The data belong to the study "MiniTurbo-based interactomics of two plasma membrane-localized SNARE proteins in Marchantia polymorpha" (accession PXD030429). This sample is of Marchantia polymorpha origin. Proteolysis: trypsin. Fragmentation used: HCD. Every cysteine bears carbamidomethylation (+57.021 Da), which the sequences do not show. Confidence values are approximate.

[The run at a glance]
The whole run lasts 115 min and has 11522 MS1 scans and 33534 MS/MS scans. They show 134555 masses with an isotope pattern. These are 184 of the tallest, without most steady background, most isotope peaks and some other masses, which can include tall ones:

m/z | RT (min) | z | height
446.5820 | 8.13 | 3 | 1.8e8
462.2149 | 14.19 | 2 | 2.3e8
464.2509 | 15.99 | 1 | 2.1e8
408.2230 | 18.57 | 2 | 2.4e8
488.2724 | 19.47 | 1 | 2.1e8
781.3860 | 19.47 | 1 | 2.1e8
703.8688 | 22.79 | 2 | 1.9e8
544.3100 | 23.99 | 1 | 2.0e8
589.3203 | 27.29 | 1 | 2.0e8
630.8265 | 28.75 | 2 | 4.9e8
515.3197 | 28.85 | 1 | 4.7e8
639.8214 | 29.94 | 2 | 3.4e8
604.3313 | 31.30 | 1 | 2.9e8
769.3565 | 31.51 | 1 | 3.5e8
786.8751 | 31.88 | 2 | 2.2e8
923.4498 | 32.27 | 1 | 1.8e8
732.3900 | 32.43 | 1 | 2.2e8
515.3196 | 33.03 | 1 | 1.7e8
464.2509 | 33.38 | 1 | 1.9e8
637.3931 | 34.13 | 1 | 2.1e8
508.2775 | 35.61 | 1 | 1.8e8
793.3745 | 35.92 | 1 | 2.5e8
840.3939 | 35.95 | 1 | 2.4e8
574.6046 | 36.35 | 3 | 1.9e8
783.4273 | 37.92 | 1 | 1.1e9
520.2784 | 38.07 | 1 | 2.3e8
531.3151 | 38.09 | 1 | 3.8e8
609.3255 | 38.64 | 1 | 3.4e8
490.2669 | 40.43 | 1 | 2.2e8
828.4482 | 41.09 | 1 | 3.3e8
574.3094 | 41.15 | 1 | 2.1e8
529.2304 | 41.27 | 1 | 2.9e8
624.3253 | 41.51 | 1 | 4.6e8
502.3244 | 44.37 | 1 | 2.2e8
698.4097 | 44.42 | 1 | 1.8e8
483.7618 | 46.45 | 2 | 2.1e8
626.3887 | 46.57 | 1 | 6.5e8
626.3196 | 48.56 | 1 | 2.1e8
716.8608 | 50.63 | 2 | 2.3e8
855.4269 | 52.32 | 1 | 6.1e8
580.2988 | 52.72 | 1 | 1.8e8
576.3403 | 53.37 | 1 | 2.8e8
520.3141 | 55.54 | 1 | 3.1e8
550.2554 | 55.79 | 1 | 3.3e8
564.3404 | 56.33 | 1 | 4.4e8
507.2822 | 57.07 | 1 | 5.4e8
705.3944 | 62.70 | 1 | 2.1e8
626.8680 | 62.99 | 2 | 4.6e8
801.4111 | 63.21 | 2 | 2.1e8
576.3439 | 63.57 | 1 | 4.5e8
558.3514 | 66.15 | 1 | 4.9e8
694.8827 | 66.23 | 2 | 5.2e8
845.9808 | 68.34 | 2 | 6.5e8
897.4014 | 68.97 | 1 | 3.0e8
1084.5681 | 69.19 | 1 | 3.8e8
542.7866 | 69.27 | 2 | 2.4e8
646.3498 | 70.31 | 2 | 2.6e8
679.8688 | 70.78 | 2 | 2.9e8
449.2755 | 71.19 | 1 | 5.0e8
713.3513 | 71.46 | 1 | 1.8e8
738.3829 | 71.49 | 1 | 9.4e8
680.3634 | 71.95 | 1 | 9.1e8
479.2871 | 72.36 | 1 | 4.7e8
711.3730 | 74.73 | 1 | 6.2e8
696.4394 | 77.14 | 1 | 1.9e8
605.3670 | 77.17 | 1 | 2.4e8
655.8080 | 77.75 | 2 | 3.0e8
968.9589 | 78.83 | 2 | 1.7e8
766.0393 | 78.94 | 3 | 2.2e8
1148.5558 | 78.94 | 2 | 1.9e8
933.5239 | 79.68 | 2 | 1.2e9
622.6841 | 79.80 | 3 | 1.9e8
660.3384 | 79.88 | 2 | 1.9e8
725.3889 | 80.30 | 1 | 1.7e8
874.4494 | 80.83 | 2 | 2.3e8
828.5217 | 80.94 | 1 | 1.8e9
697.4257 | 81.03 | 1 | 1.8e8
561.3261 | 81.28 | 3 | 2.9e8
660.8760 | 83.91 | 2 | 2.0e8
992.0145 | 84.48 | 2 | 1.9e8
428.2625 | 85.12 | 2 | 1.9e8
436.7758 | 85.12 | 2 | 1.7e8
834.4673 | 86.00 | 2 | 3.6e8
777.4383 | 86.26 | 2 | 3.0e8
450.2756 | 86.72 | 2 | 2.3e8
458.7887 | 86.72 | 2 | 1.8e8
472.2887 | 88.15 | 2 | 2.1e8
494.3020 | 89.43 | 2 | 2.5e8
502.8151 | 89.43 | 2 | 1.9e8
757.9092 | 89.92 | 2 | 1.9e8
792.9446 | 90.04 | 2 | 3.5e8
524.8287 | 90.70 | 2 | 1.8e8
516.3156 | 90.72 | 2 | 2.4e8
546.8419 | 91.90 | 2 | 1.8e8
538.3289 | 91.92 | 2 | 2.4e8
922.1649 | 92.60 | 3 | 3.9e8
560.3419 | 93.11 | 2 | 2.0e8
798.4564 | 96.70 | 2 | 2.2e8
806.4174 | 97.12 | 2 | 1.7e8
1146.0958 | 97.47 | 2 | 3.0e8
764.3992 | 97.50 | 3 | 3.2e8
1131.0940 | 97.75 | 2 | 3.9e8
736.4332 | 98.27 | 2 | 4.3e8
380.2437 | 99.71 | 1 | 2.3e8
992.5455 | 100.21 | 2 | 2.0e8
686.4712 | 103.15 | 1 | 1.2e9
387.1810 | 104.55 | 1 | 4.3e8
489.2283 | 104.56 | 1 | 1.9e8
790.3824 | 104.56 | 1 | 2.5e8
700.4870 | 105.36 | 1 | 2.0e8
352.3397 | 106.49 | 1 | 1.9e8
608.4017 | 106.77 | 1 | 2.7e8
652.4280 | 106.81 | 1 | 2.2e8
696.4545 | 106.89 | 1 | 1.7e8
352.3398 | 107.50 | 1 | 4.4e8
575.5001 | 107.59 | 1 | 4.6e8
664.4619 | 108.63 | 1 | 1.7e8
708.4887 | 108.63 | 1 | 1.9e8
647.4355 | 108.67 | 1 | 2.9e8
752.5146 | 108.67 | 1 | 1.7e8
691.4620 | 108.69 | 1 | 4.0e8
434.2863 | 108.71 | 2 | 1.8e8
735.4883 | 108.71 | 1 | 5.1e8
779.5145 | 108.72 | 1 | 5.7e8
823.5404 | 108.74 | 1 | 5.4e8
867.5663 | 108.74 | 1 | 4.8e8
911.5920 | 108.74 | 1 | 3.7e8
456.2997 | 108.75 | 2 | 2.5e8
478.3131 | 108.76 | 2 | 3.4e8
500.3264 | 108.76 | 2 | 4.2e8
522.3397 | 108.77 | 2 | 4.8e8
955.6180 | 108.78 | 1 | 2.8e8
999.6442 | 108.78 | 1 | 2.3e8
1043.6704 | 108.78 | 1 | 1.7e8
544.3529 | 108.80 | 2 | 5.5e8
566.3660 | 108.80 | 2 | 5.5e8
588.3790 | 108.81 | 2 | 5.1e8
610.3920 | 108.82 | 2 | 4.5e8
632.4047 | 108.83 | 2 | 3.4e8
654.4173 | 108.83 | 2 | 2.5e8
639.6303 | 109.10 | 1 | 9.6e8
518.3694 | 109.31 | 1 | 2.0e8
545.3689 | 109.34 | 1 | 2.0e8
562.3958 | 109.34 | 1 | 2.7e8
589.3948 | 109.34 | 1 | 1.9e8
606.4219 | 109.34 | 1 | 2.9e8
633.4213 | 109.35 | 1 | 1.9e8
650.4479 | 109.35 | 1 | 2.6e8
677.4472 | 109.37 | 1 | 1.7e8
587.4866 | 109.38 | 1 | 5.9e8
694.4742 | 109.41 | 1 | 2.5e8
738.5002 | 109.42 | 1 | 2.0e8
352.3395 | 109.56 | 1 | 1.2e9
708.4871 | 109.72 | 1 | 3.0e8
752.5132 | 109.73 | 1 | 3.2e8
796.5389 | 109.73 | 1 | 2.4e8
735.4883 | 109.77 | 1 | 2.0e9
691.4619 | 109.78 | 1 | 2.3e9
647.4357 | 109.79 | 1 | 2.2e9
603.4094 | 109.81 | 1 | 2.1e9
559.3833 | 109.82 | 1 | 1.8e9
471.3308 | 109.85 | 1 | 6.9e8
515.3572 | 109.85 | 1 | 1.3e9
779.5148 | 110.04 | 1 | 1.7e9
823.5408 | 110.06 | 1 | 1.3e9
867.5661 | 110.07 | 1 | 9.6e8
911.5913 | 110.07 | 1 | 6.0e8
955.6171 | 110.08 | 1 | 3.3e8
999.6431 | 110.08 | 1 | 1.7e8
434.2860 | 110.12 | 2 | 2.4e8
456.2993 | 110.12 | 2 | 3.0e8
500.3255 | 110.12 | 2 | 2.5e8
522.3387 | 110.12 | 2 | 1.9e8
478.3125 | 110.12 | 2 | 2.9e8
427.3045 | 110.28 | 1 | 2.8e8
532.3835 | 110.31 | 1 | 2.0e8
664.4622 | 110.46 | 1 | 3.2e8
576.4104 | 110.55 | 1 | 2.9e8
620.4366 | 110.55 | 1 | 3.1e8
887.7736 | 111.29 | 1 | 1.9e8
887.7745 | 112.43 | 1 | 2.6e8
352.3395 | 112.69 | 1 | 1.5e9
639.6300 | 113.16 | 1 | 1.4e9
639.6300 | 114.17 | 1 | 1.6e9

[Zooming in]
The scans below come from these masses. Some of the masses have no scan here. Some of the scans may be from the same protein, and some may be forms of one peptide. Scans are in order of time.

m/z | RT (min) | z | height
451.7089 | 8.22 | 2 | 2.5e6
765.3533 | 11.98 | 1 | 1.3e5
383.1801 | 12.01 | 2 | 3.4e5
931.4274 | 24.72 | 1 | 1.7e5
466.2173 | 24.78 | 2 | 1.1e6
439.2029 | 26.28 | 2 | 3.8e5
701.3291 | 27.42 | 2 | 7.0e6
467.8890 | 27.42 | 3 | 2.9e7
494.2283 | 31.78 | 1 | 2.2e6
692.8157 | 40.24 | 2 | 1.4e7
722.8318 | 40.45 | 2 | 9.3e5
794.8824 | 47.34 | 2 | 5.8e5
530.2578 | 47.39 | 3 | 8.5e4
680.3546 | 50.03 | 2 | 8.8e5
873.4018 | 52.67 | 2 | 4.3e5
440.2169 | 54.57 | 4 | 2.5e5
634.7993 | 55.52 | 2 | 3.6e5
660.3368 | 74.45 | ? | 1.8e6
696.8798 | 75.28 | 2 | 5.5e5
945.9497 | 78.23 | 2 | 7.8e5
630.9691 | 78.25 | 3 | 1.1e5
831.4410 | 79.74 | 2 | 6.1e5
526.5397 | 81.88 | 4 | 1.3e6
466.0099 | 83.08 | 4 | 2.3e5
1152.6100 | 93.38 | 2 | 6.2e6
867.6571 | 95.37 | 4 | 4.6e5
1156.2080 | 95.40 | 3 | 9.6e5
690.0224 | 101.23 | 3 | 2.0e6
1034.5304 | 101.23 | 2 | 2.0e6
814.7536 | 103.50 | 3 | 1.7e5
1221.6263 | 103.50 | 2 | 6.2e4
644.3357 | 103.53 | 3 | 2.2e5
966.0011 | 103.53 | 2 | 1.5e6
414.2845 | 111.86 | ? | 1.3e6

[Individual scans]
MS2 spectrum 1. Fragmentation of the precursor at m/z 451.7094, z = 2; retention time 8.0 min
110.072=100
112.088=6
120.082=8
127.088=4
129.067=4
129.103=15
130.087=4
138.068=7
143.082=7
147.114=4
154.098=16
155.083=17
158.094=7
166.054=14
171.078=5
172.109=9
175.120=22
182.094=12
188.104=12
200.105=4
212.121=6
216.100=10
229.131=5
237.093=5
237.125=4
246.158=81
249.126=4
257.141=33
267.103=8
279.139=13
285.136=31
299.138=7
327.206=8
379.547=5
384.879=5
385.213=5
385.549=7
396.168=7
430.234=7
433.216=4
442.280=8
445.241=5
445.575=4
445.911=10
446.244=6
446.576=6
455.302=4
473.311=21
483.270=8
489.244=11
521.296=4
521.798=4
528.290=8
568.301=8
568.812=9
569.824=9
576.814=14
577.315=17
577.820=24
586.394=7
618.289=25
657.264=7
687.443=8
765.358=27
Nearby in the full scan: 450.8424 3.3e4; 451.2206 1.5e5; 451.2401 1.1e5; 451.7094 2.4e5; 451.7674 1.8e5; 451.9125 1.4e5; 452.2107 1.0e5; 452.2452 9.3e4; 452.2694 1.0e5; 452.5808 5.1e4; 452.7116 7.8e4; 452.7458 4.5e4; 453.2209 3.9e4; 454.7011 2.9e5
Suggested sequence: HFEAGDAR
Probability: 99%
Interpreted peaks: y1 at 175.120, y2 at 246.158, y5 at 489.244, y6 at 618.289, y7 at 765.358, b2 at 285.136, b6 at 657.264, y1-NH3 at 158.094, y2-NH3 at 229.131, b3-H2O at 396.168, a2 at 257.141, int(AG) at 129.067, imm. H at 110.072, imm. R-NH3 at 112.088, imm. F at 120.082

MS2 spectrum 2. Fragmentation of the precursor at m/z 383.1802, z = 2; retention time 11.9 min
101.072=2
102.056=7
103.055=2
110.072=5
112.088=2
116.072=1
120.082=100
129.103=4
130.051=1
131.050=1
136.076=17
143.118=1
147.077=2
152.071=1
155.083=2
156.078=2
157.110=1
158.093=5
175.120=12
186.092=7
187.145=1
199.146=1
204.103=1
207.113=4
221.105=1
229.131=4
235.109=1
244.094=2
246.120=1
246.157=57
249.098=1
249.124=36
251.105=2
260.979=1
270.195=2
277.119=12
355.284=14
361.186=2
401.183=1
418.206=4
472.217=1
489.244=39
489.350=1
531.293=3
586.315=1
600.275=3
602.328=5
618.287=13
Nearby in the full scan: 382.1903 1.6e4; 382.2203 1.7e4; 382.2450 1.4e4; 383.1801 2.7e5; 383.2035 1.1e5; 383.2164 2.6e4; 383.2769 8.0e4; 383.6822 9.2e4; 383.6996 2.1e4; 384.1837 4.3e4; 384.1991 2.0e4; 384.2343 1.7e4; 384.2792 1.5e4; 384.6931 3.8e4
Relative to scan 1, the neutral mass is about 137.06 Da lighter. The peaks in common include scan 1's y1, y2, y5 and y6.
Suggested sequence: FEAGDAR
Probability: 99%
Interpreted peaks: y1 at 175.120, y2 at 246.157, y3 at 361.186, y4 at 418.206, y5 at 489.244, y6 at 618.287, b2 at 277.119, y1-H2O at 157.110, y1-NH3 at 158.093, y2-NH3 at 229.131, y4-NH3 at 401.183, y5-NH3 at 472.217, y6-H2O at 600.275, a2 at 249.124, int(AGD) at 244.094, imm. E at 102.056, imm. R-NH3 at 112.088, imm. F at 120.082

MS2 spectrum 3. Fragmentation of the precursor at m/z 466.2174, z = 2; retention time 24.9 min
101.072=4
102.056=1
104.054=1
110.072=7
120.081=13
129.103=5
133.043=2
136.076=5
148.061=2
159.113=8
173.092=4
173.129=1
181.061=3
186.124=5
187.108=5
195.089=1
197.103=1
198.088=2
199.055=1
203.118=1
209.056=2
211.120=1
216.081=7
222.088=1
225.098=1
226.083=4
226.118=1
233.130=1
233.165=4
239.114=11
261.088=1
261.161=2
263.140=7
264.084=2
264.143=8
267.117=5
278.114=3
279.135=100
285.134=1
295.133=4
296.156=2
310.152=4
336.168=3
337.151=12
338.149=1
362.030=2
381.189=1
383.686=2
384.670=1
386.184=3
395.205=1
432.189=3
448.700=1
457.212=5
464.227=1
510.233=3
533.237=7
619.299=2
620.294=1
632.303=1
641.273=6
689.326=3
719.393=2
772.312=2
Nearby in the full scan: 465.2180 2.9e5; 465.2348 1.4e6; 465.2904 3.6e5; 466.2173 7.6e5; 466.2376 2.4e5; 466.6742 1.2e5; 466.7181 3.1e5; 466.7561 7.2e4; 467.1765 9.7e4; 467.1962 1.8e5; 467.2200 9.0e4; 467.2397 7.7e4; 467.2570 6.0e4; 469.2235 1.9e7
Suggested sequence: QNGVTHFE
Probability: 95%
Interpreted peaks: y1 at 148.061, y2 at 295.133, y3 at 432.189, y4 at 533.237, y5 at 632.303, y6 at 689.326, b2-H2O at 225.098, b2-NH3 at 226.083, b4-H2O at 381.189, b6-H2O at 619.299, b6-H2O^2 at 310.152, b7-H2O^2 at 383.686, a1 at 101.072, parent-H2O^2 at 457.212, int(THF) at 386.184, int(GVTH) at 395.205, imm. E at 102.056, imm. H at 110.072, imm. F at 120.081

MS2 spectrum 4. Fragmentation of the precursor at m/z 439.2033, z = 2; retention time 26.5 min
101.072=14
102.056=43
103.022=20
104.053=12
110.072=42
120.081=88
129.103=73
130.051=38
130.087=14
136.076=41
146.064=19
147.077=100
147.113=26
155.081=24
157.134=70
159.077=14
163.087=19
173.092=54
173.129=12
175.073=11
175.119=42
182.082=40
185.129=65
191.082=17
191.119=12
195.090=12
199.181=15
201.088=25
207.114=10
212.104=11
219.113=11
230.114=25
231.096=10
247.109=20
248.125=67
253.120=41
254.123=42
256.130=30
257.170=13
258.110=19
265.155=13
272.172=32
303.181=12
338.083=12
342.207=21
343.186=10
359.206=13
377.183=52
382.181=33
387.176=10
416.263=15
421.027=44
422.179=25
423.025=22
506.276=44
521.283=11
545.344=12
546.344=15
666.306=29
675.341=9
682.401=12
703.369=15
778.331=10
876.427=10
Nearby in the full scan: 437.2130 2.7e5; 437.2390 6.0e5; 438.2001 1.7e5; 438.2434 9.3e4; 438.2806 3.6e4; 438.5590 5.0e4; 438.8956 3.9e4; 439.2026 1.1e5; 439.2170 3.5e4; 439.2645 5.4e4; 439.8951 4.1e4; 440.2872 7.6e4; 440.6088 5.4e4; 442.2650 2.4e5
Suggested sequence: NPCFSPR
Probability: 90%
Interpreted peaks: y1 at 175.119, y2 at 272.172, y3 at 359.206, y4 at 506.276, y5 at 666.306, y6^2 at 382.181, b2 at 212.104, imm. F at 120.081

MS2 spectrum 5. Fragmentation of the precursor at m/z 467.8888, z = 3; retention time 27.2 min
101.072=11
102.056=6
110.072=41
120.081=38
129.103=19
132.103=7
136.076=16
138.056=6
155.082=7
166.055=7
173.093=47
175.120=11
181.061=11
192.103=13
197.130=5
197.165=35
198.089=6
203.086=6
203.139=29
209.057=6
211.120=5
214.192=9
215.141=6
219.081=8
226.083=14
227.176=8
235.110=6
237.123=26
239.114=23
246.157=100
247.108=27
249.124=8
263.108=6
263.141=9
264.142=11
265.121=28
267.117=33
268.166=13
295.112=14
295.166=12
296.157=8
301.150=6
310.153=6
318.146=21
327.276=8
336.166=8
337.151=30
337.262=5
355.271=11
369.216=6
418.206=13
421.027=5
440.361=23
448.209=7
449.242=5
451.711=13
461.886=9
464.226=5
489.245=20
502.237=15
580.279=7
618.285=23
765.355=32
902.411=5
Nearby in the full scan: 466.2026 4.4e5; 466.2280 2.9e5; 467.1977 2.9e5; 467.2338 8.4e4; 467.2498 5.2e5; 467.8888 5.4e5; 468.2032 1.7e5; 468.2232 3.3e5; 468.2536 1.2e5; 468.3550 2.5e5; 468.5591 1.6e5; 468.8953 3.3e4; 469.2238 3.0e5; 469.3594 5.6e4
Against scan 3, the neutral mass is about 470.22 Da heavier. Shifted by that mass: that scan's y1 to 618.285 (y6 here), y2 to 765.355 (y7 here), y3 to 902.411 (y8 here).
Suggested sequence: QNGVTHFEAGDAR
Probability: 99%
Interpreted peaks: y1 at 175.120, y2 at 246.157, y4 at 418.206, y5 at 489.245, y6 at 618.285, y7 at 765.355, y8 at 902.411, y8^2 at 451.711, y9^2 at 502.237, y11^2 at 580.279, b2-NH3 at 226.083, b6-H2O^2 at 310.153, b8-H2O^2 at 448.209, a1 at 101.072, parent-H2O^3 at 461.886, imm. E at 102.056, imm. H at 110.072, imm. F at 120.081

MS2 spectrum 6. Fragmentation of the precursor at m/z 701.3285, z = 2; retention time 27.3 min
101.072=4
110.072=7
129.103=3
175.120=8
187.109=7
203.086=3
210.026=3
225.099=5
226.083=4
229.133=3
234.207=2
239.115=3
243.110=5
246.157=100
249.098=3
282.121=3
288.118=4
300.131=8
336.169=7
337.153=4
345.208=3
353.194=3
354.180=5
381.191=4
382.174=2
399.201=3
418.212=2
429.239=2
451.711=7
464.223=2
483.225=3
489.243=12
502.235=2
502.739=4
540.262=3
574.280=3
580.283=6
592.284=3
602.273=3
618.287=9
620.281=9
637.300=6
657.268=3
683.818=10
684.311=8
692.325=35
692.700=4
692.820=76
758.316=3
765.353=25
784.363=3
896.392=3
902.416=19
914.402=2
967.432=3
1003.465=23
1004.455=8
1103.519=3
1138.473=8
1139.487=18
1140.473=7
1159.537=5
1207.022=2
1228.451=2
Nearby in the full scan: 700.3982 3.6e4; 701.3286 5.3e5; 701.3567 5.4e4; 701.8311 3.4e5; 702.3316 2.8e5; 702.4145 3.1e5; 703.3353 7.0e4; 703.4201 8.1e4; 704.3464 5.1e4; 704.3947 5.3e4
Same neutral mass as scan 5, in a different charge state and at about the same time. The peaks in common include that scan's y4, y5, y6, y7, y8, y8^2, y9^2 and y11^2.
Suggested sequence: QNGVTHFEAGDAR
Probability: 99%
Interpreted peaks: y1 at 175.120, y2 at 246.157, y4 at 418.212, y5 at 489.243, y6 at 618.287, y7 at 765.353, y8 at 902.416, y8^2 at 451.711, y9 at 1003.465, y9^2 at 502.235, y11^2 at 580.283, b2 at 243.110, b3 at 300.131, b4 at 399.201, b6 at 637.300, y2-NH3 at 229.133, b2-H2O at 225.099, b2-NH3 at 226.083, b3-H2O at 282.121, b4-H2O at 381.191, b4-NH3 at 382.174, b5-NH3 at 483.225, b6-NH3 at 620.281, b8-NH3 at 896.392, b9-NH3 at 967.432, b11-NH3 at 1139.487, a1 at 101.072, parent-H2O^2 at 692.325, parent-NH3^2 at 692.820, int(TH) at 239.115, imm. H at 110.072

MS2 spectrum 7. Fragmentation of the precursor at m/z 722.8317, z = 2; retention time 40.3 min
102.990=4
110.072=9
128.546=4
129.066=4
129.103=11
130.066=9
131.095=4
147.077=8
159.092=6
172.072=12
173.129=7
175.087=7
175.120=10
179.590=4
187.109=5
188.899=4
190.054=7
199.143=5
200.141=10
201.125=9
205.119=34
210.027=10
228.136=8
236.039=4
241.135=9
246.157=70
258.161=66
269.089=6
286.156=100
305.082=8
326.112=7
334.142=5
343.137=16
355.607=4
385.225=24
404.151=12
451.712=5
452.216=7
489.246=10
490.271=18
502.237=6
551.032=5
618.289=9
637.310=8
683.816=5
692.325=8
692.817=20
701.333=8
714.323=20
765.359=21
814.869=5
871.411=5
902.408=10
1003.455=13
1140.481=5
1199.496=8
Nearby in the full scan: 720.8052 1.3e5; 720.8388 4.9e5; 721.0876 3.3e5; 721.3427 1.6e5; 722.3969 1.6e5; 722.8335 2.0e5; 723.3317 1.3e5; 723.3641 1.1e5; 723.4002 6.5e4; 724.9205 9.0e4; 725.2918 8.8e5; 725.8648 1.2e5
Compared with scan 5, the neutral mass is about 43.00 Da heavier. The peaks in common include that scan's y1, y2, y5, y6, y7, y8, y8^2 and y9^2.
Suggested sequence: [Carbamyl]-QNGVTHFEAGDAR
Probability: 85%
Interpreted peaks: y1 at 175.120, y2 at 246.157, y5 at 489.246, y6 at 618.289, y7 at 765.359, y8 at 902.408, y8^2 at 451.712, y9 at 1003.455, y9^2 at 502.237, y12^2 at 637.310, b1 at 172.072, b3 at 343.137, b11 at 1199.496, b2-NH3 at 269.089, b3-NH3 at 326.112, parent-NH3^2 at 714.323, imm. H at 110.072

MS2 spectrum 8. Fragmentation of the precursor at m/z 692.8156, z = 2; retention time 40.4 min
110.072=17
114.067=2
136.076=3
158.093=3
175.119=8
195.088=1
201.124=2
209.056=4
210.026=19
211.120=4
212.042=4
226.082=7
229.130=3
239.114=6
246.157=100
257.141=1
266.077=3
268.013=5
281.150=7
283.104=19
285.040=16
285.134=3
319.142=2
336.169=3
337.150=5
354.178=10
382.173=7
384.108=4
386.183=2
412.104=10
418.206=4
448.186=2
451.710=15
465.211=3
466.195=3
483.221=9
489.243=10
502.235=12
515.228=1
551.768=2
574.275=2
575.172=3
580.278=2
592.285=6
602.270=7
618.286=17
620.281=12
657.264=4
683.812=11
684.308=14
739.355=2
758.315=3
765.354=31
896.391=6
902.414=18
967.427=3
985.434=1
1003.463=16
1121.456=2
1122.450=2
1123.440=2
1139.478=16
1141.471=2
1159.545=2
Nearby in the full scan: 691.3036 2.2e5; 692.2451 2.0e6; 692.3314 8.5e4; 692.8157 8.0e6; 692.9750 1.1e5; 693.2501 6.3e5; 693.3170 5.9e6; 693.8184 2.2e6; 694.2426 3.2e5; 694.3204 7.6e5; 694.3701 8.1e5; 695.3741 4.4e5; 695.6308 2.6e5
Relative to scan 6, the neutral mass is about 17.03 Da lighter. Shared peaks include scan 6's y5, y6, y7, y8, y8^2, y9, y9^2 and y11^2. Moved by the same mass: scan 6's b2 to 226.082, b3 to 283.104, b4 to 382.173, b6 to 620.281.
Suggested sequence: [Gln->pyro-Glu]-QNGVTHFEAGDAR
Probability: 99%
Interpreted peaks: y1 at 175.119, y2 at 246.157, y4 at 418.206, y5 at 489.243, y6 at 618.286, y7 at 765.354, y8 at 902.414, y8^2 at 451.710, y9 at 1003.463, y9^2 at 502.235, y10^2 at 551.768, y11 at 1159.545, y11^2 at 580.278, b2 at 226.082, b3 at 283.104, b4 at 382.173, b5 at 483.221, b6 at 620.281, b8 at 896.391, b9 at 967.427, b11 at 1139.478, y1-NH3 at 158.093, y2-NH3 at 229.130, b2-NH3 at 209.056, b3-NH3 at 266.077, b5-H2O at 465.211, b5-NH3 at 466.195, b6-H2O at 602.270, b11-NH3 at 1122.450, a4 at 354.178, a6 at 592.285, parent-H2O^2 at 683.812, parent-NH3^2 at 684.308, int(VT) at 201.124, int(TH-CO) at 211.120, int(TH) at 239.114, int(HF-CO) at 257.141, int(HF) at 285.134, int(THF) at 386.183, int(THFE) at 515.228, imm. H at 110.072

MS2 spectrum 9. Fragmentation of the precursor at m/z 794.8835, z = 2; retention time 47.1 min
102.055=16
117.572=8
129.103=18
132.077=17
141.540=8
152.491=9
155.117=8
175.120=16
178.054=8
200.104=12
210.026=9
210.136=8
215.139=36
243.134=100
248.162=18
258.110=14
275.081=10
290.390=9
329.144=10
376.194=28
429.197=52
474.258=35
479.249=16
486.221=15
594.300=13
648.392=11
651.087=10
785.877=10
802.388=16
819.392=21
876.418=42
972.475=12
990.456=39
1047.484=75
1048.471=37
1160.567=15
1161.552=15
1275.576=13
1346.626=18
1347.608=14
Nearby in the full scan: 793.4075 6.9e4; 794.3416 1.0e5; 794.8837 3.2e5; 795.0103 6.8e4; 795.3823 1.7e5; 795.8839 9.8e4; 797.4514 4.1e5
Suggested sequence: IEADLGNGGGSLESNR
Probability: 99%
Interpreted peaks: y1 at 175.120, y3 at 376.194, y8 at 819.392, y9 at 876.418, y10 at 990.456, y11 at 1047.484, y12 at 1160.567, y13 at 1275.576, y14 at 1346.626, b2 at 243.134, b4 at 429.197, a2 at 215.139, parent-H2O^2 at 785.877, imm. E at 102.055

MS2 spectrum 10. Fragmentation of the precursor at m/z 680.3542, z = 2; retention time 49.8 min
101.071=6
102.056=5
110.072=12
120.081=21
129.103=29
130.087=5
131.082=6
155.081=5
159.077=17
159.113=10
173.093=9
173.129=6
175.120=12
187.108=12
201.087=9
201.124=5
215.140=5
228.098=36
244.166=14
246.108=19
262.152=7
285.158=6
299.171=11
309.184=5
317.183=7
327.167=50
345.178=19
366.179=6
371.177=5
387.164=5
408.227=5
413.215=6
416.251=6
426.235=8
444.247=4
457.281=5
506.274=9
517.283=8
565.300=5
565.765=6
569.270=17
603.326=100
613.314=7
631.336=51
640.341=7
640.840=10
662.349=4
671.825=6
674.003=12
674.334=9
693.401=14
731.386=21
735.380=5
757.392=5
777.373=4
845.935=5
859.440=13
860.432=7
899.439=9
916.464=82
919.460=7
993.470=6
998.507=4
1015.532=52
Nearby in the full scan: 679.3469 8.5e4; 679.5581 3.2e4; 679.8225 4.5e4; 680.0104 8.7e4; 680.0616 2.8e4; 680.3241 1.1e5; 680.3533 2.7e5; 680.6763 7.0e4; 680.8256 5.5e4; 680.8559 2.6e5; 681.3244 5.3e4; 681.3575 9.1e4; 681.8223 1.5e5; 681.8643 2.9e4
Suggested sequence: SASVVGQQPPFSR
Probability: 99%
Interpreted peaks: y1 at 175.120, y2 at 262.152, y4 at 506.274, y5 at 603.326, y6 at 731.386, y7 at 859.440, y8 at 916.464, y9 at 1015.532, b2 at 159.077, b3 at 246.108, b4 at 345.178, b5 at 444.247, b8 at 757.392, y8-NH3 at 899.439, y9-NH3 at 998.507, b3-H2O at 228.098, b4-H2O at 327.167, b5-H2O at 426.235, a2 at 131.082, a4 at 317.183, a5 at 416.251, int(SV-CO) at 159.113, int(SV) at 187.108, int(VGQ) at 285.158, int(VGQQ) at 413.215, imm. Q at 101.071, imm. F at 120.081

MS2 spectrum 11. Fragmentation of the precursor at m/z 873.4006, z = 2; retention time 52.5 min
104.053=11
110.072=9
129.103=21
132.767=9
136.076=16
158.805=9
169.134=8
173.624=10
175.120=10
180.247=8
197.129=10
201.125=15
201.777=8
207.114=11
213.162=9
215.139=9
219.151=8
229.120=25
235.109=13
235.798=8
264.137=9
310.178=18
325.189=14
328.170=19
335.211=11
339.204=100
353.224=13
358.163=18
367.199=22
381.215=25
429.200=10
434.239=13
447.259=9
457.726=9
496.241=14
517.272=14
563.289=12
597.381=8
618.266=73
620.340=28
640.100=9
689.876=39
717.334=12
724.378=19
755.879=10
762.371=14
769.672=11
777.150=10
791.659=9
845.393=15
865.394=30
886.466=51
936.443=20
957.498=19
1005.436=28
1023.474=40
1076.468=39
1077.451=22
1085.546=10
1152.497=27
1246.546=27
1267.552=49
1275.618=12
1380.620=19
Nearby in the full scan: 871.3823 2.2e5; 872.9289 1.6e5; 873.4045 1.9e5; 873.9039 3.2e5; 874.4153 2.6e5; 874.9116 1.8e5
Suggested sequence: VEEAAGLACQVPCGER
Probability: 99%
Interpreted peaks: y1 at 175.120, y5 at 618.266, y6 at 717.334, y7 at 845.393, y8 at 1005.436, y9 at 1076.468, y11 at 1246.546, b2 at 229.120, b3 at 358.163, b4 at 429.200, a2 at 201.125, int(QVP) at 325.189

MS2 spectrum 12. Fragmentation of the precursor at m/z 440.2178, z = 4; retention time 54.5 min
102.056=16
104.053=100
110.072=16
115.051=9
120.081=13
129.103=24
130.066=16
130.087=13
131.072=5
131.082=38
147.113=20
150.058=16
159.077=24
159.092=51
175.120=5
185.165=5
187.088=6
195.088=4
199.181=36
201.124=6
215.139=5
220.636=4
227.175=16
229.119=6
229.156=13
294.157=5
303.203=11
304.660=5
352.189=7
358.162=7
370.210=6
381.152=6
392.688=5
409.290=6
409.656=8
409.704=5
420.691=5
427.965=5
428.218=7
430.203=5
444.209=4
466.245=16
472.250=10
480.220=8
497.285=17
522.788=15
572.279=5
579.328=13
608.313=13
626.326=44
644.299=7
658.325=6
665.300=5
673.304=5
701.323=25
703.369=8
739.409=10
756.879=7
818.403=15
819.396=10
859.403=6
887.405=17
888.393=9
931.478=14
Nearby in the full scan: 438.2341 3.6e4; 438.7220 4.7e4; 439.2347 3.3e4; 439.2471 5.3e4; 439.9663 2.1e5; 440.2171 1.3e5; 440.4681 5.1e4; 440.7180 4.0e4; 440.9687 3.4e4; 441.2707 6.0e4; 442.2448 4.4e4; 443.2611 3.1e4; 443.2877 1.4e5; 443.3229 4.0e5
Suggested sequence: MGGDSRVEWIEGHGVK with an M+1 precursor
Probability: 99%
Interpreted peaks: y1 at 147.113, y3 at 303.203, y4^2 at 220.636, y5 at 497.285, y6 at 626.326, y7 at 739.409, y7^2 at 370.210, y9^3 at 352.189, y12^3 at 466.245, y1-H2O at 129.103, y1-NH3 at 130.087, y2-NH3 at 229.156, y6-H2O at 608.313, y6-H2O^2 at 304.660, int(GG) at 115.051, int(GH) at 195.088, int(VE-CO) at 201.124, int(VE) at 229.119, int(HGV) at 294.157, int(EGHG) at 381.152, int(SRVE) at 472.250, imm. E at 102.056, imm. M at 104.053, imm. H at 110.072, imm. W at 159.092

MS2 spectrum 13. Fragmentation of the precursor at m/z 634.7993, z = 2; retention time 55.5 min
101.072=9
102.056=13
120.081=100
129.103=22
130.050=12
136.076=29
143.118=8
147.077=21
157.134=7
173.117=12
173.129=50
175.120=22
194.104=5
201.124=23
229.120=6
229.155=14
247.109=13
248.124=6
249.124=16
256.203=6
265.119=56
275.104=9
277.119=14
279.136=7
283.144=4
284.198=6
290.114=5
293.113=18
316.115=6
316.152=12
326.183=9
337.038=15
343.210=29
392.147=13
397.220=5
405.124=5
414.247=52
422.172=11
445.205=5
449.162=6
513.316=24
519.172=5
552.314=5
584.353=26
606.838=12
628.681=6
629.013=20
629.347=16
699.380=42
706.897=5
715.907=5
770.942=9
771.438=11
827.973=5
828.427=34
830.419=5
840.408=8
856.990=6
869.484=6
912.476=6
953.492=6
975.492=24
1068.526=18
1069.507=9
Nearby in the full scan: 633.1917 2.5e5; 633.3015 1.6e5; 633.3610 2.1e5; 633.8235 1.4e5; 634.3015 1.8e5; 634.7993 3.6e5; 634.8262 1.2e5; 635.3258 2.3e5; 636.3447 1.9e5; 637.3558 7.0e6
Suggested sequence: EYFEDAVAPAR with an M+1 precursor
Probability: 90%
Interpreted peaks: y1 at 175.120, y3 at 343.210, y4 at 414.247, y5 at 513.316, y6 at 584.353, y7 at 699.380, y8 at 828.427, y9 at 975.492, b2 at 293.113, y3-NH3 at 326.183, y4-NH3 at 397.220, b2-H2O at 275.104, b3-H2O at 422.172, a1 at 102.056, a2 at 265.119, int(FE-CO) at 249.124, int(FE) at 277.119, int(EDA) at 316.115, int(FED) at 392.147, imm. F at 120.081, imm. Y at 136.076

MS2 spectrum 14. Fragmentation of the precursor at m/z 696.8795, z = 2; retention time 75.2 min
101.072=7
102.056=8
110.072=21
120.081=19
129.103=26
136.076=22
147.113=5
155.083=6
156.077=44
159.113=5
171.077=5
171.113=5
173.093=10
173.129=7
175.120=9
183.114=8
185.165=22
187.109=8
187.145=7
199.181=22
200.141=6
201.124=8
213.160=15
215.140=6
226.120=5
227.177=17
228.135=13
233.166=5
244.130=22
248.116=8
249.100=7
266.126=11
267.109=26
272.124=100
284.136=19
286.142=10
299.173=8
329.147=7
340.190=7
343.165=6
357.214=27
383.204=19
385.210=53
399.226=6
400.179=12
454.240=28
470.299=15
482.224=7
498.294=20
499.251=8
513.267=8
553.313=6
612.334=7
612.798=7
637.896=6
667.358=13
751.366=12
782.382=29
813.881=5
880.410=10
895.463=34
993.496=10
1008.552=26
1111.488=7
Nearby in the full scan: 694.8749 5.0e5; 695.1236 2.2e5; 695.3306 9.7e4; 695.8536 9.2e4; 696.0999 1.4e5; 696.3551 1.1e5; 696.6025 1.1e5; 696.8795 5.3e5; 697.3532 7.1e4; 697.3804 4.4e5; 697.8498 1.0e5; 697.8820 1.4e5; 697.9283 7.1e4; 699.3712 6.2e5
Suggested sequence: GDVILIDNVAVQH
Probability: 99%
Interpreted peaks: y1 at 156.077, y2 at 284.136, y3 at 383.204, y4 at 454.240, y5 at 553.313, y6 at 667.358, y7 at 782.382, y8 at 895.463, y9 at 1008.552, b3 at 272.124, b4 at 385.210, b5 at 498.294, y2-H2O at 266.126, y2-NH3 at 267.109, a3 at 244.130, a4 at 357.214, a5 at 470.299, int(VA) at 171.113, int(VI-CO) at 185.165, int(IL-CO) at 199.181, int(VQ-CO) at 200.141, int(VI) at 213.160, int(IL) at 227.177, int(VQ) at 228.135, int(AVQ) at 299.173, int(DNV) at 329.147, int(IDN) at 343.165, imm. Q at 101.072, imm. H at 110.072

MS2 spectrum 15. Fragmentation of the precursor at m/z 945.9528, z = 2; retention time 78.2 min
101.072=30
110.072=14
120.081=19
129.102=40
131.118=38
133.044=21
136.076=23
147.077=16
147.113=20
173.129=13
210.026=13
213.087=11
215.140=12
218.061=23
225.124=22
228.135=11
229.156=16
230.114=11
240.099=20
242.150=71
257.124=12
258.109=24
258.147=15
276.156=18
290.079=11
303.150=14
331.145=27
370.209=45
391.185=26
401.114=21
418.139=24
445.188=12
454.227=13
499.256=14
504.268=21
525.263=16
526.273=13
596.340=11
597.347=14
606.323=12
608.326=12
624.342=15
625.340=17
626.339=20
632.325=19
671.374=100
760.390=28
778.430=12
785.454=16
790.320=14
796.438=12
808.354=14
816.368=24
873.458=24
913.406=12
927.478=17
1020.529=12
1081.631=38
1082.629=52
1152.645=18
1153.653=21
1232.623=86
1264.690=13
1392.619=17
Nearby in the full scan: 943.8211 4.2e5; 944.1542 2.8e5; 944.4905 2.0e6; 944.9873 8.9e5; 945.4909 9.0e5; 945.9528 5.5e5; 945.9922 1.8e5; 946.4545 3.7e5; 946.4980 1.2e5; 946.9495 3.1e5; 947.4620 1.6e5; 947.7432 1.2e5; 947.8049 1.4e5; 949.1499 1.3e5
Suggested sequence: LQQECPDFLQQLDEK
Probability: 99%
Interpreted peaks: y1 at 147.113, y2 at 276.156, y3 at 391.185, y4 at 504.268, y5 at 632.325, y6 at 760.390, y7 at 873.458, y8 at 1020.529, y10 at 1232.623, y11 at 1392.619, b2 at 242.150, b3 at 370.209, b4 at 499.256, y1-H2O at 129.102, y2-H2O at 258.147, y13-H2O^2 at 816.368, b2-NH3 at 225.124, int(QEC) at 418.139, imm. Q at 101.072, imm. F at 120.081, imm. C(cam) at 133.044
Probably mixed in: CGINYQAPTVIPGADLAK [z=2] - b2 at 218.061, b3 at 331.145, b4 at 445.188, y7 at 671.374, y11 at 1081.631

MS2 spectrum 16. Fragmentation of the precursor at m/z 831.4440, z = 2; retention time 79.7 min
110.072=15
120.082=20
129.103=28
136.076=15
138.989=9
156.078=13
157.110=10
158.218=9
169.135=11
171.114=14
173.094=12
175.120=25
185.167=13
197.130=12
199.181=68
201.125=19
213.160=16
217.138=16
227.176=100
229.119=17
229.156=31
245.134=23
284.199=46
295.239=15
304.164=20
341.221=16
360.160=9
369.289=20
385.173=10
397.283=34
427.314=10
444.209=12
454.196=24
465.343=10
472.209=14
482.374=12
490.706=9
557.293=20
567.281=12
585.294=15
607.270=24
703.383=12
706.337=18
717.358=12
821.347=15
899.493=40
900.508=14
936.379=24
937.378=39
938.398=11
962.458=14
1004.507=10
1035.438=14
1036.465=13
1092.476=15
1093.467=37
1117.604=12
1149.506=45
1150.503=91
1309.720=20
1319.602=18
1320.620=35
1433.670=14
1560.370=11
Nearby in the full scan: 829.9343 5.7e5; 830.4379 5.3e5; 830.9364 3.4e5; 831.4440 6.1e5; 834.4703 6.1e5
Suggested sequence: LLLGLGGVDDVSSEER with an M+3 precursor
Probability: 90%
Interpreted peaks: y1 at 175.120, y2 at 304.164, y5 at 607.270, y6 at 706.337, y7 at 821.347, y8 at 936.379, y10 at 1092.476, y11 at 1149.506, y13 at 1319.602, b2 at 227.176, b4 at 397.283, y1-H2O at 157.110, a2 at 199.181, a4 at 369.289, int(LLG) at 284.199, int(LGLG) at 341.221, y8 13C at 937.378, y11 13C at 1150.503

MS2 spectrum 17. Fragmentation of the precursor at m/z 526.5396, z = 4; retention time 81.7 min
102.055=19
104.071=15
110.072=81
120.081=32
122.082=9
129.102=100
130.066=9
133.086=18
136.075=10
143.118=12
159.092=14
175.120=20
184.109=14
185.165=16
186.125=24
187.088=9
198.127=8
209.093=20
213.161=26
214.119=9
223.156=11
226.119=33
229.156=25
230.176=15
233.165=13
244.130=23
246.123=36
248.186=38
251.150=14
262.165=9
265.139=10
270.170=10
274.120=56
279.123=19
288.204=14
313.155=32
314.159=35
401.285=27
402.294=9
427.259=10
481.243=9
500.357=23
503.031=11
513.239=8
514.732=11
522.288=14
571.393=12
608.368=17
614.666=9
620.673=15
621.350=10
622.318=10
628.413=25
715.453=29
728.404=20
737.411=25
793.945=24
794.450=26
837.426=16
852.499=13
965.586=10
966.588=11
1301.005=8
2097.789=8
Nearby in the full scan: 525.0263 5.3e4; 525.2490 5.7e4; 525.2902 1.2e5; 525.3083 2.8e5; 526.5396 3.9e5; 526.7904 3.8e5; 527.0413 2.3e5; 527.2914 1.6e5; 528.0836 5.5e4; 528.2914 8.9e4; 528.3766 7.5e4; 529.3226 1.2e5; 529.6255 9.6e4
Suggested sequence: DKSWIEEHLLHSGAVLIR
Probability: 99%
Interpreted peaks: y1 at 175.120, y2 at 288.204, y3 at 401.285, y4 at 500.357, y5 at 571.393, y6 at 628.413, y7 at 715.453, y8 at 852.499, y9 at 965.586, y11^2 at 608.368, y13^2 at 737.411, y14^2 at 793.945, y16^3 at 620.673, b2 at 244.130, b8^2 at 513.239, y13-H2O^2 at 728.404, b2-H2O at 226.119, b3-H2O at 313.155, parent-NH3^4 at 522.288, imm. E at 102.055, imm. H at 110.072, imm. W at 159.092, y14^2 13C at 794.450, y9 13C at 966.588

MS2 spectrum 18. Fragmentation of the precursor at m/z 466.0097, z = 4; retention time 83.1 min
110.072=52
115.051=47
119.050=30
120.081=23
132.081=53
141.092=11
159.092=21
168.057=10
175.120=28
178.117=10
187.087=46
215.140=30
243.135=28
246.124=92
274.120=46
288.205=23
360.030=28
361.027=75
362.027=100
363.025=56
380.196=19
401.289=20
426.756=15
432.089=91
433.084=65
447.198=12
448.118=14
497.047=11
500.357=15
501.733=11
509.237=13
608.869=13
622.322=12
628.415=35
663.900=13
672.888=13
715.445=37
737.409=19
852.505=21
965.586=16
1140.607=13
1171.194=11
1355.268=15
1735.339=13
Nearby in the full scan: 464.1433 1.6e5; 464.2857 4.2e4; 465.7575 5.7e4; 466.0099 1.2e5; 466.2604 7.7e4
Suggested sequence: SWIEEHLLHSGAVLIR with an M+1 precursor
Probability: 99%
Interpreted peaks: y1 at 175.120, y2 at 288.205, y3 at 401.289, y4 at 500.357, y6 at 628.415, y7 at 715.445, y8 at 852.505, y8^2 at 426.756, y9 at 965.586, y12^2 at 672.888, y13^2 at 737.409, b2 at 274.120, a2 at 246.124, int(EHL) at 380.196, int(IEEH) at 509.237, imm. H at 110.072, imm. W at 159.092

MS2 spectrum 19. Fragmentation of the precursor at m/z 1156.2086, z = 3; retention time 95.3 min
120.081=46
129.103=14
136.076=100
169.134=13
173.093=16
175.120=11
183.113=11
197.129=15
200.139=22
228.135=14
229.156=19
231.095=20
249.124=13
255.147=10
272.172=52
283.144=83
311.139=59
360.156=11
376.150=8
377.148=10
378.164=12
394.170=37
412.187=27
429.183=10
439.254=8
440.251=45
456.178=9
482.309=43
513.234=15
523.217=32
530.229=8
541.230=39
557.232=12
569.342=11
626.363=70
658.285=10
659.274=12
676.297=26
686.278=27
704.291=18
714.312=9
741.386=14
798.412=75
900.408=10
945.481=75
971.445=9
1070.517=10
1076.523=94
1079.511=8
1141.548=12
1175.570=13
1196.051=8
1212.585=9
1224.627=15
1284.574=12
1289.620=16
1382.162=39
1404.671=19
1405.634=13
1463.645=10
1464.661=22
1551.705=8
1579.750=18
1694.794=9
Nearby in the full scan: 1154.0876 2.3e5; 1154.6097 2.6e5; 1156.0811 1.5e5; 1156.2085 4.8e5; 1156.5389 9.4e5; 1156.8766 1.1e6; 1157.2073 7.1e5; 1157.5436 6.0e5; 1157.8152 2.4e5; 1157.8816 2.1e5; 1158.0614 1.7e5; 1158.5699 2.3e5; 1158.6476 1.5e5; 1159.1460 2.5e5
Suggested sequence: YFTEYPVLECDKEVAAFDNVMFGDGSPLPR
Probability: 99%
Interpreted peaks: y1 at 175.120, y2 at 272.172, y4 at 482.309, y5 at 569.342, y6 at 626.363, y7 at 741.386, y8 at 798.412, y9 at 945.481, y10 at 1076.523, y12 at 1289.620, y13 at 1404.671, y25^2 at 1382.162, b2 at 311.139, b3 at 412.187, b4 at 541.230, b5 at 704.291, b7 at 900.408, b20^2 at 1196.051, y2-NH3 at 255.147, b4-H2O at 523.217, b5-H2O at 686.278, b10-H2O at 1284.574, a2 at 283.144, a4 at 513.234, a5 at 676.297, int(PV-CO) at 169.134, int(PV) at 197.129, int(FT) at 249.124, int(FTE-H2O) at 360.156, int(FDN) at 377.148, int(FTE) at 378.164, int(PVLE) at 439.254, int(PVLECD) at 714.312, imm. F at 120.081, imm. Y at 136.076

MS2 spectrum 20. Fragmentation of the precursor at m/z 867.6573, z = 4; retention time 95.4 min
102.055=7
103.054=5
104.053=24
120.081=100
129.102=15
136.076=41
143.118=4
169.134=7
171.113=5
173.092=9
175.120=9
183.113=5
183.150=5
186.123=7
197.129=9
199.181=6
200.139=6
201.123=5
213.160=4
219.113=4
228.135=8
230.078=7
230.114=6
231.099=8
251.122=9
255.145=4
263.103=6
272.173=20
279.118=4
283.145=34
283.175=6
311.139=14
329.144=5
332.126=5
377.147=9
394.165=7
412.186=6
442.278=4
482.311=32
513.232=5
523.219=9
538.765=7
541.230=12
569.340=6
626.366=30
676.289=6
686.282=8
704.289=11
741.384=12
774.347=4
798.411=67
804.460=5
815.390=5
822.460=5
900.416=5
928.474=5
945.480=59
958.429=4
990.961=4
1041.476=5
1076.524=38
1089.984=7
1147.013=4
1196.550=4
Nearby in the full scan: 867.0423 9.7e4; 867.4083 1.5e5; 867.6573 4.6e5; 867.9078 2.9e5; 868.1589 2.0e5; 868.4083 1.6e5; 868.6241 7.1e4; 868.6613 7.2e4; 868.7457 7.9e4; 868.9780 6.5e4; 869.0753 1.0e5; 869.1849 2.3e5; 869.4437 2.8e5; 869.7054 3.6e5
Suggested sequence: YFTEYPVLECDKEVAAFDNVMFGDGSPLPR with an M+1 precursor
Probability: 95%
Interpreted peaks: y1 at 175.120, y2 at 272.173, y4 at 482.311, y5 at 569.340, y6 at 626.366, y7 at 741.384, y8 at 798.411, y9 at 945.480, y10 at 1076.524, y10^2 at 538.765, b2 at 311.139, b3 at 412.186, b4 at 541.230, b5 at 704.289, b7 at 900.416, b16^2 at 958.429, y2-NH3 at 255.145, b4-H2O at 523.219, b5-H2O at 686.282, a2 at 283.145, a4 at 513.232, int(VA-CO) at 143.118, int(PV-CO) at 169.134, int(VA) at 171.113, int(PV) at 197.129, int(VL) at 213.160, int(AF) at 219.113, int(DN) at 230.078, int(TE) at 231.099, int(MF-CO) at 251.122, int(FD) at 263.103, int(MF) at 279.118, int(DNV) at 329.144, int(FDN) at 377.147, int(TEY) at 394.165, imm. E at 102.055, imm. M at 104.053, imm. F at 120.081, imm. Y at 136.076

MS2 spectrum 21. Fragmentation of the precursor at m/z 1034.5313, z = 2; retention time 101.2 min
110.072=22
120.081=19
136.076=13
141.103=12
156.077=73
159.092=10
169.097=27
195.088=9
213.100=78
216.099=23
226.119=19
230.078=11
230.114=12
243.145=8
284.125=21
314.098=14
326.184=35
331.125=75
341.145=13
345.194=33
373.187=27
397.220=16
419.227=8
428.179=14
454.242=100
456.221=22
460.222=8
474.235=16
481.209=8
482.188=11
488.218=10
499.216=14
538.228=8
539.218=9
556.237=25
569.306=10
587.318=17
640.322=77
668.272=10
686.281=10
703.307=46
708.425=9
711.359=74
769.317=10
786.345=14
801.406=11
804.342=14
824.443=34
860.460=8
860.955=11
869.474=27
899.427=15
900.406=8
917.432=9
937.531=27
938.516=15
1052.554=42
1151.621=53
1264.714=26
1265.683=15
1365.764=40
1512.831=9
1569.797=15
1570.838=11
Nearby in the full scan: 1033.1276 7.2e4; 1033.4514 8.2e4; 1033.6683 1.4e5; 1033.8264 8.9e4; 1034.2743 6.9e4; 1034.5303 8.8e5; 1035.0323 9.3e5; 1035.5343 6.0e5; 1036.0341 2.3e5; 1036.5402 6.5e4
Suggested sequence: TNDPAGFTIVDLLAWGALGH
Probability: 99%
Interpreted peaks: y1 at 156.077, y2 at 213.100, y3 at 326.184, y4 at 397.220, y5 at 454.242, y6 at 640.322, y7 at 711.359, y8 at 824.443, y9 at 937.531, y10 at 1052.554, y11 at 1151.621, y12 at 1264.714, y13 at 1365.764, y14 at 1512.831, y17^2 at 869.474, b2 at 216.099, b3 at 331.125, b4 at 428.179, b5 at 499.216, b6 at 556.237, b7 at 703.307, b9 at 917.432, y2-H2O at 195.088, y17-H2O^2 at 860.460, b3-NH3 at 314.098, b5-H2O at 481.209, b5-NH3 at 482.188, b6-H2O at 538.228, b7-NH3 at 686.281, b8-H2O at 786.345, b9-H2O at 899.427, b9-NH3 at 900.406, int(PA-CO) at 141.103, int(PA) at 169.097, int(PAG) at 226.119, int(ND) at 230.078, int(DPA) at 284.125, int(DPAG) at 341.145, int(PAGF) at 373.187, int(GFTI) at 419.227, int(PAGFT) at 474.235, int(PAGFTI) at 587.318, imm. H at 110.072, imm. F at 120.081, imm. W at 159.092, y17-H2O^2 13C at 860.955

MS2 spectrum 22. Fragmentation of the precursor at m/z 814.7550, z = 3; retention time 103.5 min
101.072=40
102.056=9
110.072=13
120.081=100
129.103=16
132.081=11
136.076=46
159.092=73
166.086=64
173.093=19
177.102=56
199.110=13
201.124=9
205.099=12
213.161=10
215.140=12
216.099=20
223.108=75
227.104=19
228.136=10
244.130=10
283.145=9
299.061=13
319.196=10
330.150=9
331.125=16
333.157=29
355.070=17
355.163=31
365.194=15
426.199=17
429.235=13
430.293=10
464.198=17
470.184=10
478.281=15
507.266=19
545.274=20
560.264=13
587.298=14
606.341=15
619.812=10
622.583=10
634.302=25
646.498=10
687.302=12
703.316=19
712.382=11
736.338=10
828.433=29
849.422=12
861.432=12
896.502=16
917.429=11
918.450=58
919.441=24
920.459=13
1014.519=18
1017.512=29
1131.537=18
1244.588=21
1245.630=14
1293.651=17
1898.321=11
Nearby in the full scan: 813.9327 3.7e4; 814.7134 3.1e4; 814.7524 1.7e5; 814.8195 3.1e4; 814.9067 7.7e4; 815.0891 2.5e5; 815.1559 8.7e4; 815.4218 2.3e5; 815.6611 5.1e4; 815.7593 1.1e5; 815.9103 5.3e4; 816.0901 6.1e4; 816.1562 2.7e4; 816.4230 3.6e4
Compared with scan 21, this peptide measures about 374.20 Da heavier. Recurring here: scan 21's b2, b3, b7 and b9. Shifted by that mass: that scan's y2 to 587.298 (y6 here), y5 to 828.433 (y9 here), y6 to 1014.519 (y10 here).
Suggested sequence: TNDPAGFTIVDLLAWGALGHAVGF
Probability: 90%
Interpreted peaks: y1 at 166.086, y2 at 223.108, y6 at 587.298, y9 at 828.433, y10 at 1014.519, b2 at 216.099, b3 at 331.125, b7 at 703.316, b9 at 917.429, b11 at 1131.537, y2-H2O at 205.099, int(AVG) at 228.136, int(GHAV) at 365.194, int(TIVD) at 429.235, imm. H at 110.072, imm. F at 120.081, imm. W at 159.092

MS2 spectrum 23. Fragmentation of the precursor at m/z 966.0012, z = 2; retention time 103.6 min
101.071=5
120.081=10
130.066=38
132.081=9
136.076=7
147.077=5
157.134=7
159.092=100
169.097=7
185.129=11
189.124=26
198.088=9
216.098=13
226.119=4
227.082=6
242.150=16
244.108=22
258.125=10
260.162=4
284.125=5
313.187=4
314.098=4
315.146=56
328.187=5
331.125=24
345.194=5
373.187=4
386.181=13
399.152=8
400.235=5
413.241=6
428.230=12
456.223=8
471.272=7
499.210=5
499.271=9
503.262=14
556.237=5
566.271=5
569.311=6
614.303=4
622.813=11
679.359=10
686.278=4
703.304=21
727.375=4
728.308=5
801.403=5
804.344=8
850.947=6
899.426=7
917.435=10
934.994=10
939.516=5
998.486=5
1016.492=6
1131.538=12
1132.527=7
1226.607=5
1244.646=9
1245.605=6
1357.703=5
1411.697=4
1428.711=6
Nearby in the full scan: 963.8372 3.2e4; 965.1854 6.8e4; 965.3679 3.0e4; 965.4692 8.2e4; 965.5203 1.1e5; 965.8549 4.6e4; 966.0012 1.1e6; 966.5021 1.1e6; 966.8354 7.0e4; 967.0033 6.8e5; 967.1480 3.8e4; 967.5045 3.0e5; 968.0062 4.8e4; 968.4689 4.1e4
Compared with scan 21, this peptide measures about 137.06 Da lighter. Recurring here: scan 21's b2, b3, b5, b6, b7 and b9. Moved by the same mass: that scan's y3 to 189.124 (y2 here), y4 to 260.162 (y3 here), y6 to 503.262 (y5 here).
Suggested sequence: TNDPAGFTIVDLLAWGALG
Probability: 99%
Interpreted peaks: y2 at 189.124, y3 at 260.162, y5 at 503.262, b2 at 216.098, b3 at 331.125, b5 at 499.210, b6 at 556.237, b7 at 703.304, b8 at 804.344, b9 at 917.435, b11 at 1131.538, b13 at 1357.703, y3-H2O at 242.150, b2-H2O at 198.088, b3-NH3 at 314.098, b7-NH3 at 686.278, b9-H2O at 899.426, b10-H2O at 998.486, b12-H2O at 1226.607, b14-NH3 at 1411.697, int(LA-CO) at 157.134, int(PA) at 169.097, int(LA) at 185.129, int(PAG) at 226.119, int(WG) at 244.108, int(AW) at 258.125, int(DPA) at 284.125, int(AWG) at 315.146, int(IVD) at 328.187, int(PAGF) at 373.187, int(AWGA) at 386.181, int(DLLA) at 413.241, int(LAWG) at 428.230, imm. F at 120.081, imm. W at 159.092

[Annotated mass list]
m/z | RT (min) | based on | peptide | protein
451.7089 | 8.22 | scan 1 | HFEAGDAR | Photosystem I reaction center subunit V, chloroplastic (A0A176VEM1)
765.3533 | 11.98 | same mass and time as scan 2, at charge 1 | FEAGDAR | Photosystem I reaction center subunit V, chloroplastic (A0A176VEM1)
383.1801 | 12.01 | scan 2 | FEAGDAR | Photosystem I reaction center subunit V, chloroplastic (A0A176VEM1)
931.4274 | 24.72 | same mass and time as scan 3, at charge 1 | QNGVTHFE | Photosystem I reaction center subunit V, chloroplastic (A0A176VEM1)
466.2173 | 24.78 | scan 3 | QNGVTHFE | Photosystem I reaction center subunit V, chloroplastic (A0A176VEM1)
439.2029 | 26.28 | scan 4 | NPCFSPR | TauD/TfdA-like domain-containing protein (A0A176W2M6)
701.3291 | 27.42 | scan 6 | QNGVTHFEAGDAR | Photosystem I reaction center subunit V, chloroplastic (A0A176VEM1)
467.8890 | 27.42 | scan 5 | QNGVTHFEAGDAR | Photosystem I reaction center subunit V, chloroplastic (A0A176VEM1)
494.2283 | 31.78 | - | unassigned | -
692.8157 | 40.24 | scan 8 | [Gln->pyro-Glu]-QNGVTHFEAGDAR | Photosystem I reaction center subunit V, chloroplastic (A0A176VEM1)
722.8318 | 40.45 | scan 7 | [Carbamyl]-QNGVTHFEAGDAR | Photosystem I reaction center subunit V, chloroplastic (A0A176VEM1)
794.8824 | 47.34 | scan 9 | IEADLGNGGGSLESNR | SBP-type domain-containing protein (A0A176WEB3)
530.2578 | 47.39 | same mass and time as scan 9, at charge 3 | IEADLGNGGGSLESNR | SBP-type domain-containing protein (A0A176WEB3)
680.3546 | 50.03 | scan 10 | SASVVGQQPPFSR | SBP-type domain-containing protein (A0A176WEB3)
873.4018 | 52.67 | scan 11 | VEEAAGLACQVPCGER | SBP-type domain-containing protein (A0A176WEB3)
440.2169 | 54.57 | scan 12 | MGGDSRVEWIEGHGVK with an M+1 precursor | TauD/TfdA-like domain-containing protein (A0A176W2M6)
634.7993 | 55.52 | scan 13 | EYFEDAVAPAR with an M+1 precursor | SBP-type domain-containing protein (A0A176WEB3)
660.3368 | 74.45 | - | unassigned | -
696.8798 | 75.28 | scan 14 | GDVILIDNVAVQH | TauD/TfdA-like domain-containing protein (A0A176W2M6)
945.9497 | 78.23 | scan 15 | LQQECPDFLQQLDEK | TauD/TfdA-like domain-containing protein (A0A176W2M6)
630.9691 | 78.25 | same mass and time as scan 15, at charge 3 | LQQECPDFLQQLDEK | TauD/TfdA-like domain-containing protein (A0A176W2M6)
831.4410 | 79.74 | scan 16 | LLLGLGGVDDVSSEER with an M+3 precursor | SBP-type domain-containing protein (A0A176WEB3)
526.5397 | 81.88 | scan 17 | DKSWIEEHLLHSGAVLIR | TauD/TfdA-like domain-containing protein (A0A176W2M6)
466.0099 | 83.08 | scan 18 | SWIEEHLLHSGAVLIR with an M+1 precursor | TauD/TfdA-like domain-containing protein (A0A176W2M6)
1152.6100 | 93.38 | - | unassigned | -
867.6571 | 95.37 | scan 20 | YFTEYPVLECDKEVAAFDNVMFGDGSPLPR with an M+1 precursor | TauD/TfdA-like domain-containing protein (A0A176W2M6)
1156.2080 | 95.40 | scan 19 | YFTEYPVLECDKEVAAFDNVMFGDGSPLPR | TauD/TfdA-like domain-containing protein (A0A176W2M6)
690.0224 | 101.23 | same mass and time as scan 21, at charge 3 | TNDPAGFTIVDLLAWGALGH | Photosystem I reaction center subunit V, chloroplastic (A0A176VEM1)
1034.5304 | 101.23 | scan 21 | TNDPAGFTIVDLLAWGALGH | Photosystem I reaction center subunit V, chloroplastic (A0A176VEM1)
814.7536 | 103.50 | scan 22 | TNDPAGFTIVDLLAWGALGHAVGF | Photosystem I reaction center subunit V, chloroplastic (A0A176VEM1)
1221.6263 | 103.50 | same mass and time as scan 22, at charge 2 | TNDPAGFTIVDLLAWGALGHAVGF | Photosystem I reaction center subunit V, chloroplastic (A0A176VEM1)
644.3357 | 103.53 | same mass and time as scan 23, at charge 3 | TNDPAGFTIVDLLAWGALG | Photosystem I reaction center subunit V, chloroplastic (A0A176VEM1)
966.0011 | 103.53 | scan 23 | TNDPAGFTIVDLLAWGALG | Photosystem I reaction center subunit V, chloroplastic (A0A176VEM1)
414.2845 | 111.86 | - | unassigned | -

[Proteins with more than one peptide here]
- Scans 1, 2, 3, 5, 6, 7, 8, 21, 22 and 23: 7 peptides of Photosystem I reaction center subunit V, chloroplastic (AXG93_698s1270, A0A176VEM1). These scans cover residues 156-168 and 178-201 of its 215 residues.
- Scans 4, 12, 14, 15, 17, 18, 19 and 20: 7 peptides of TauD/TfdA-like domain-containing protein (AXG93_815s1170, A0A176W2M6). These scans cover residues 47-64, 156-170, 211-226, 254-283, 305-317 and 320-326 of its 436 residues.
- Scans 9, 10, 11, 13 and 16: 5 peptides of SBP-type domain-containing protein (AXG93_2018s1060, A0A176WEB3). These scans cover residues 135-147, 283-298, 325-340, 370-380 and 635-650 of its 878 residues.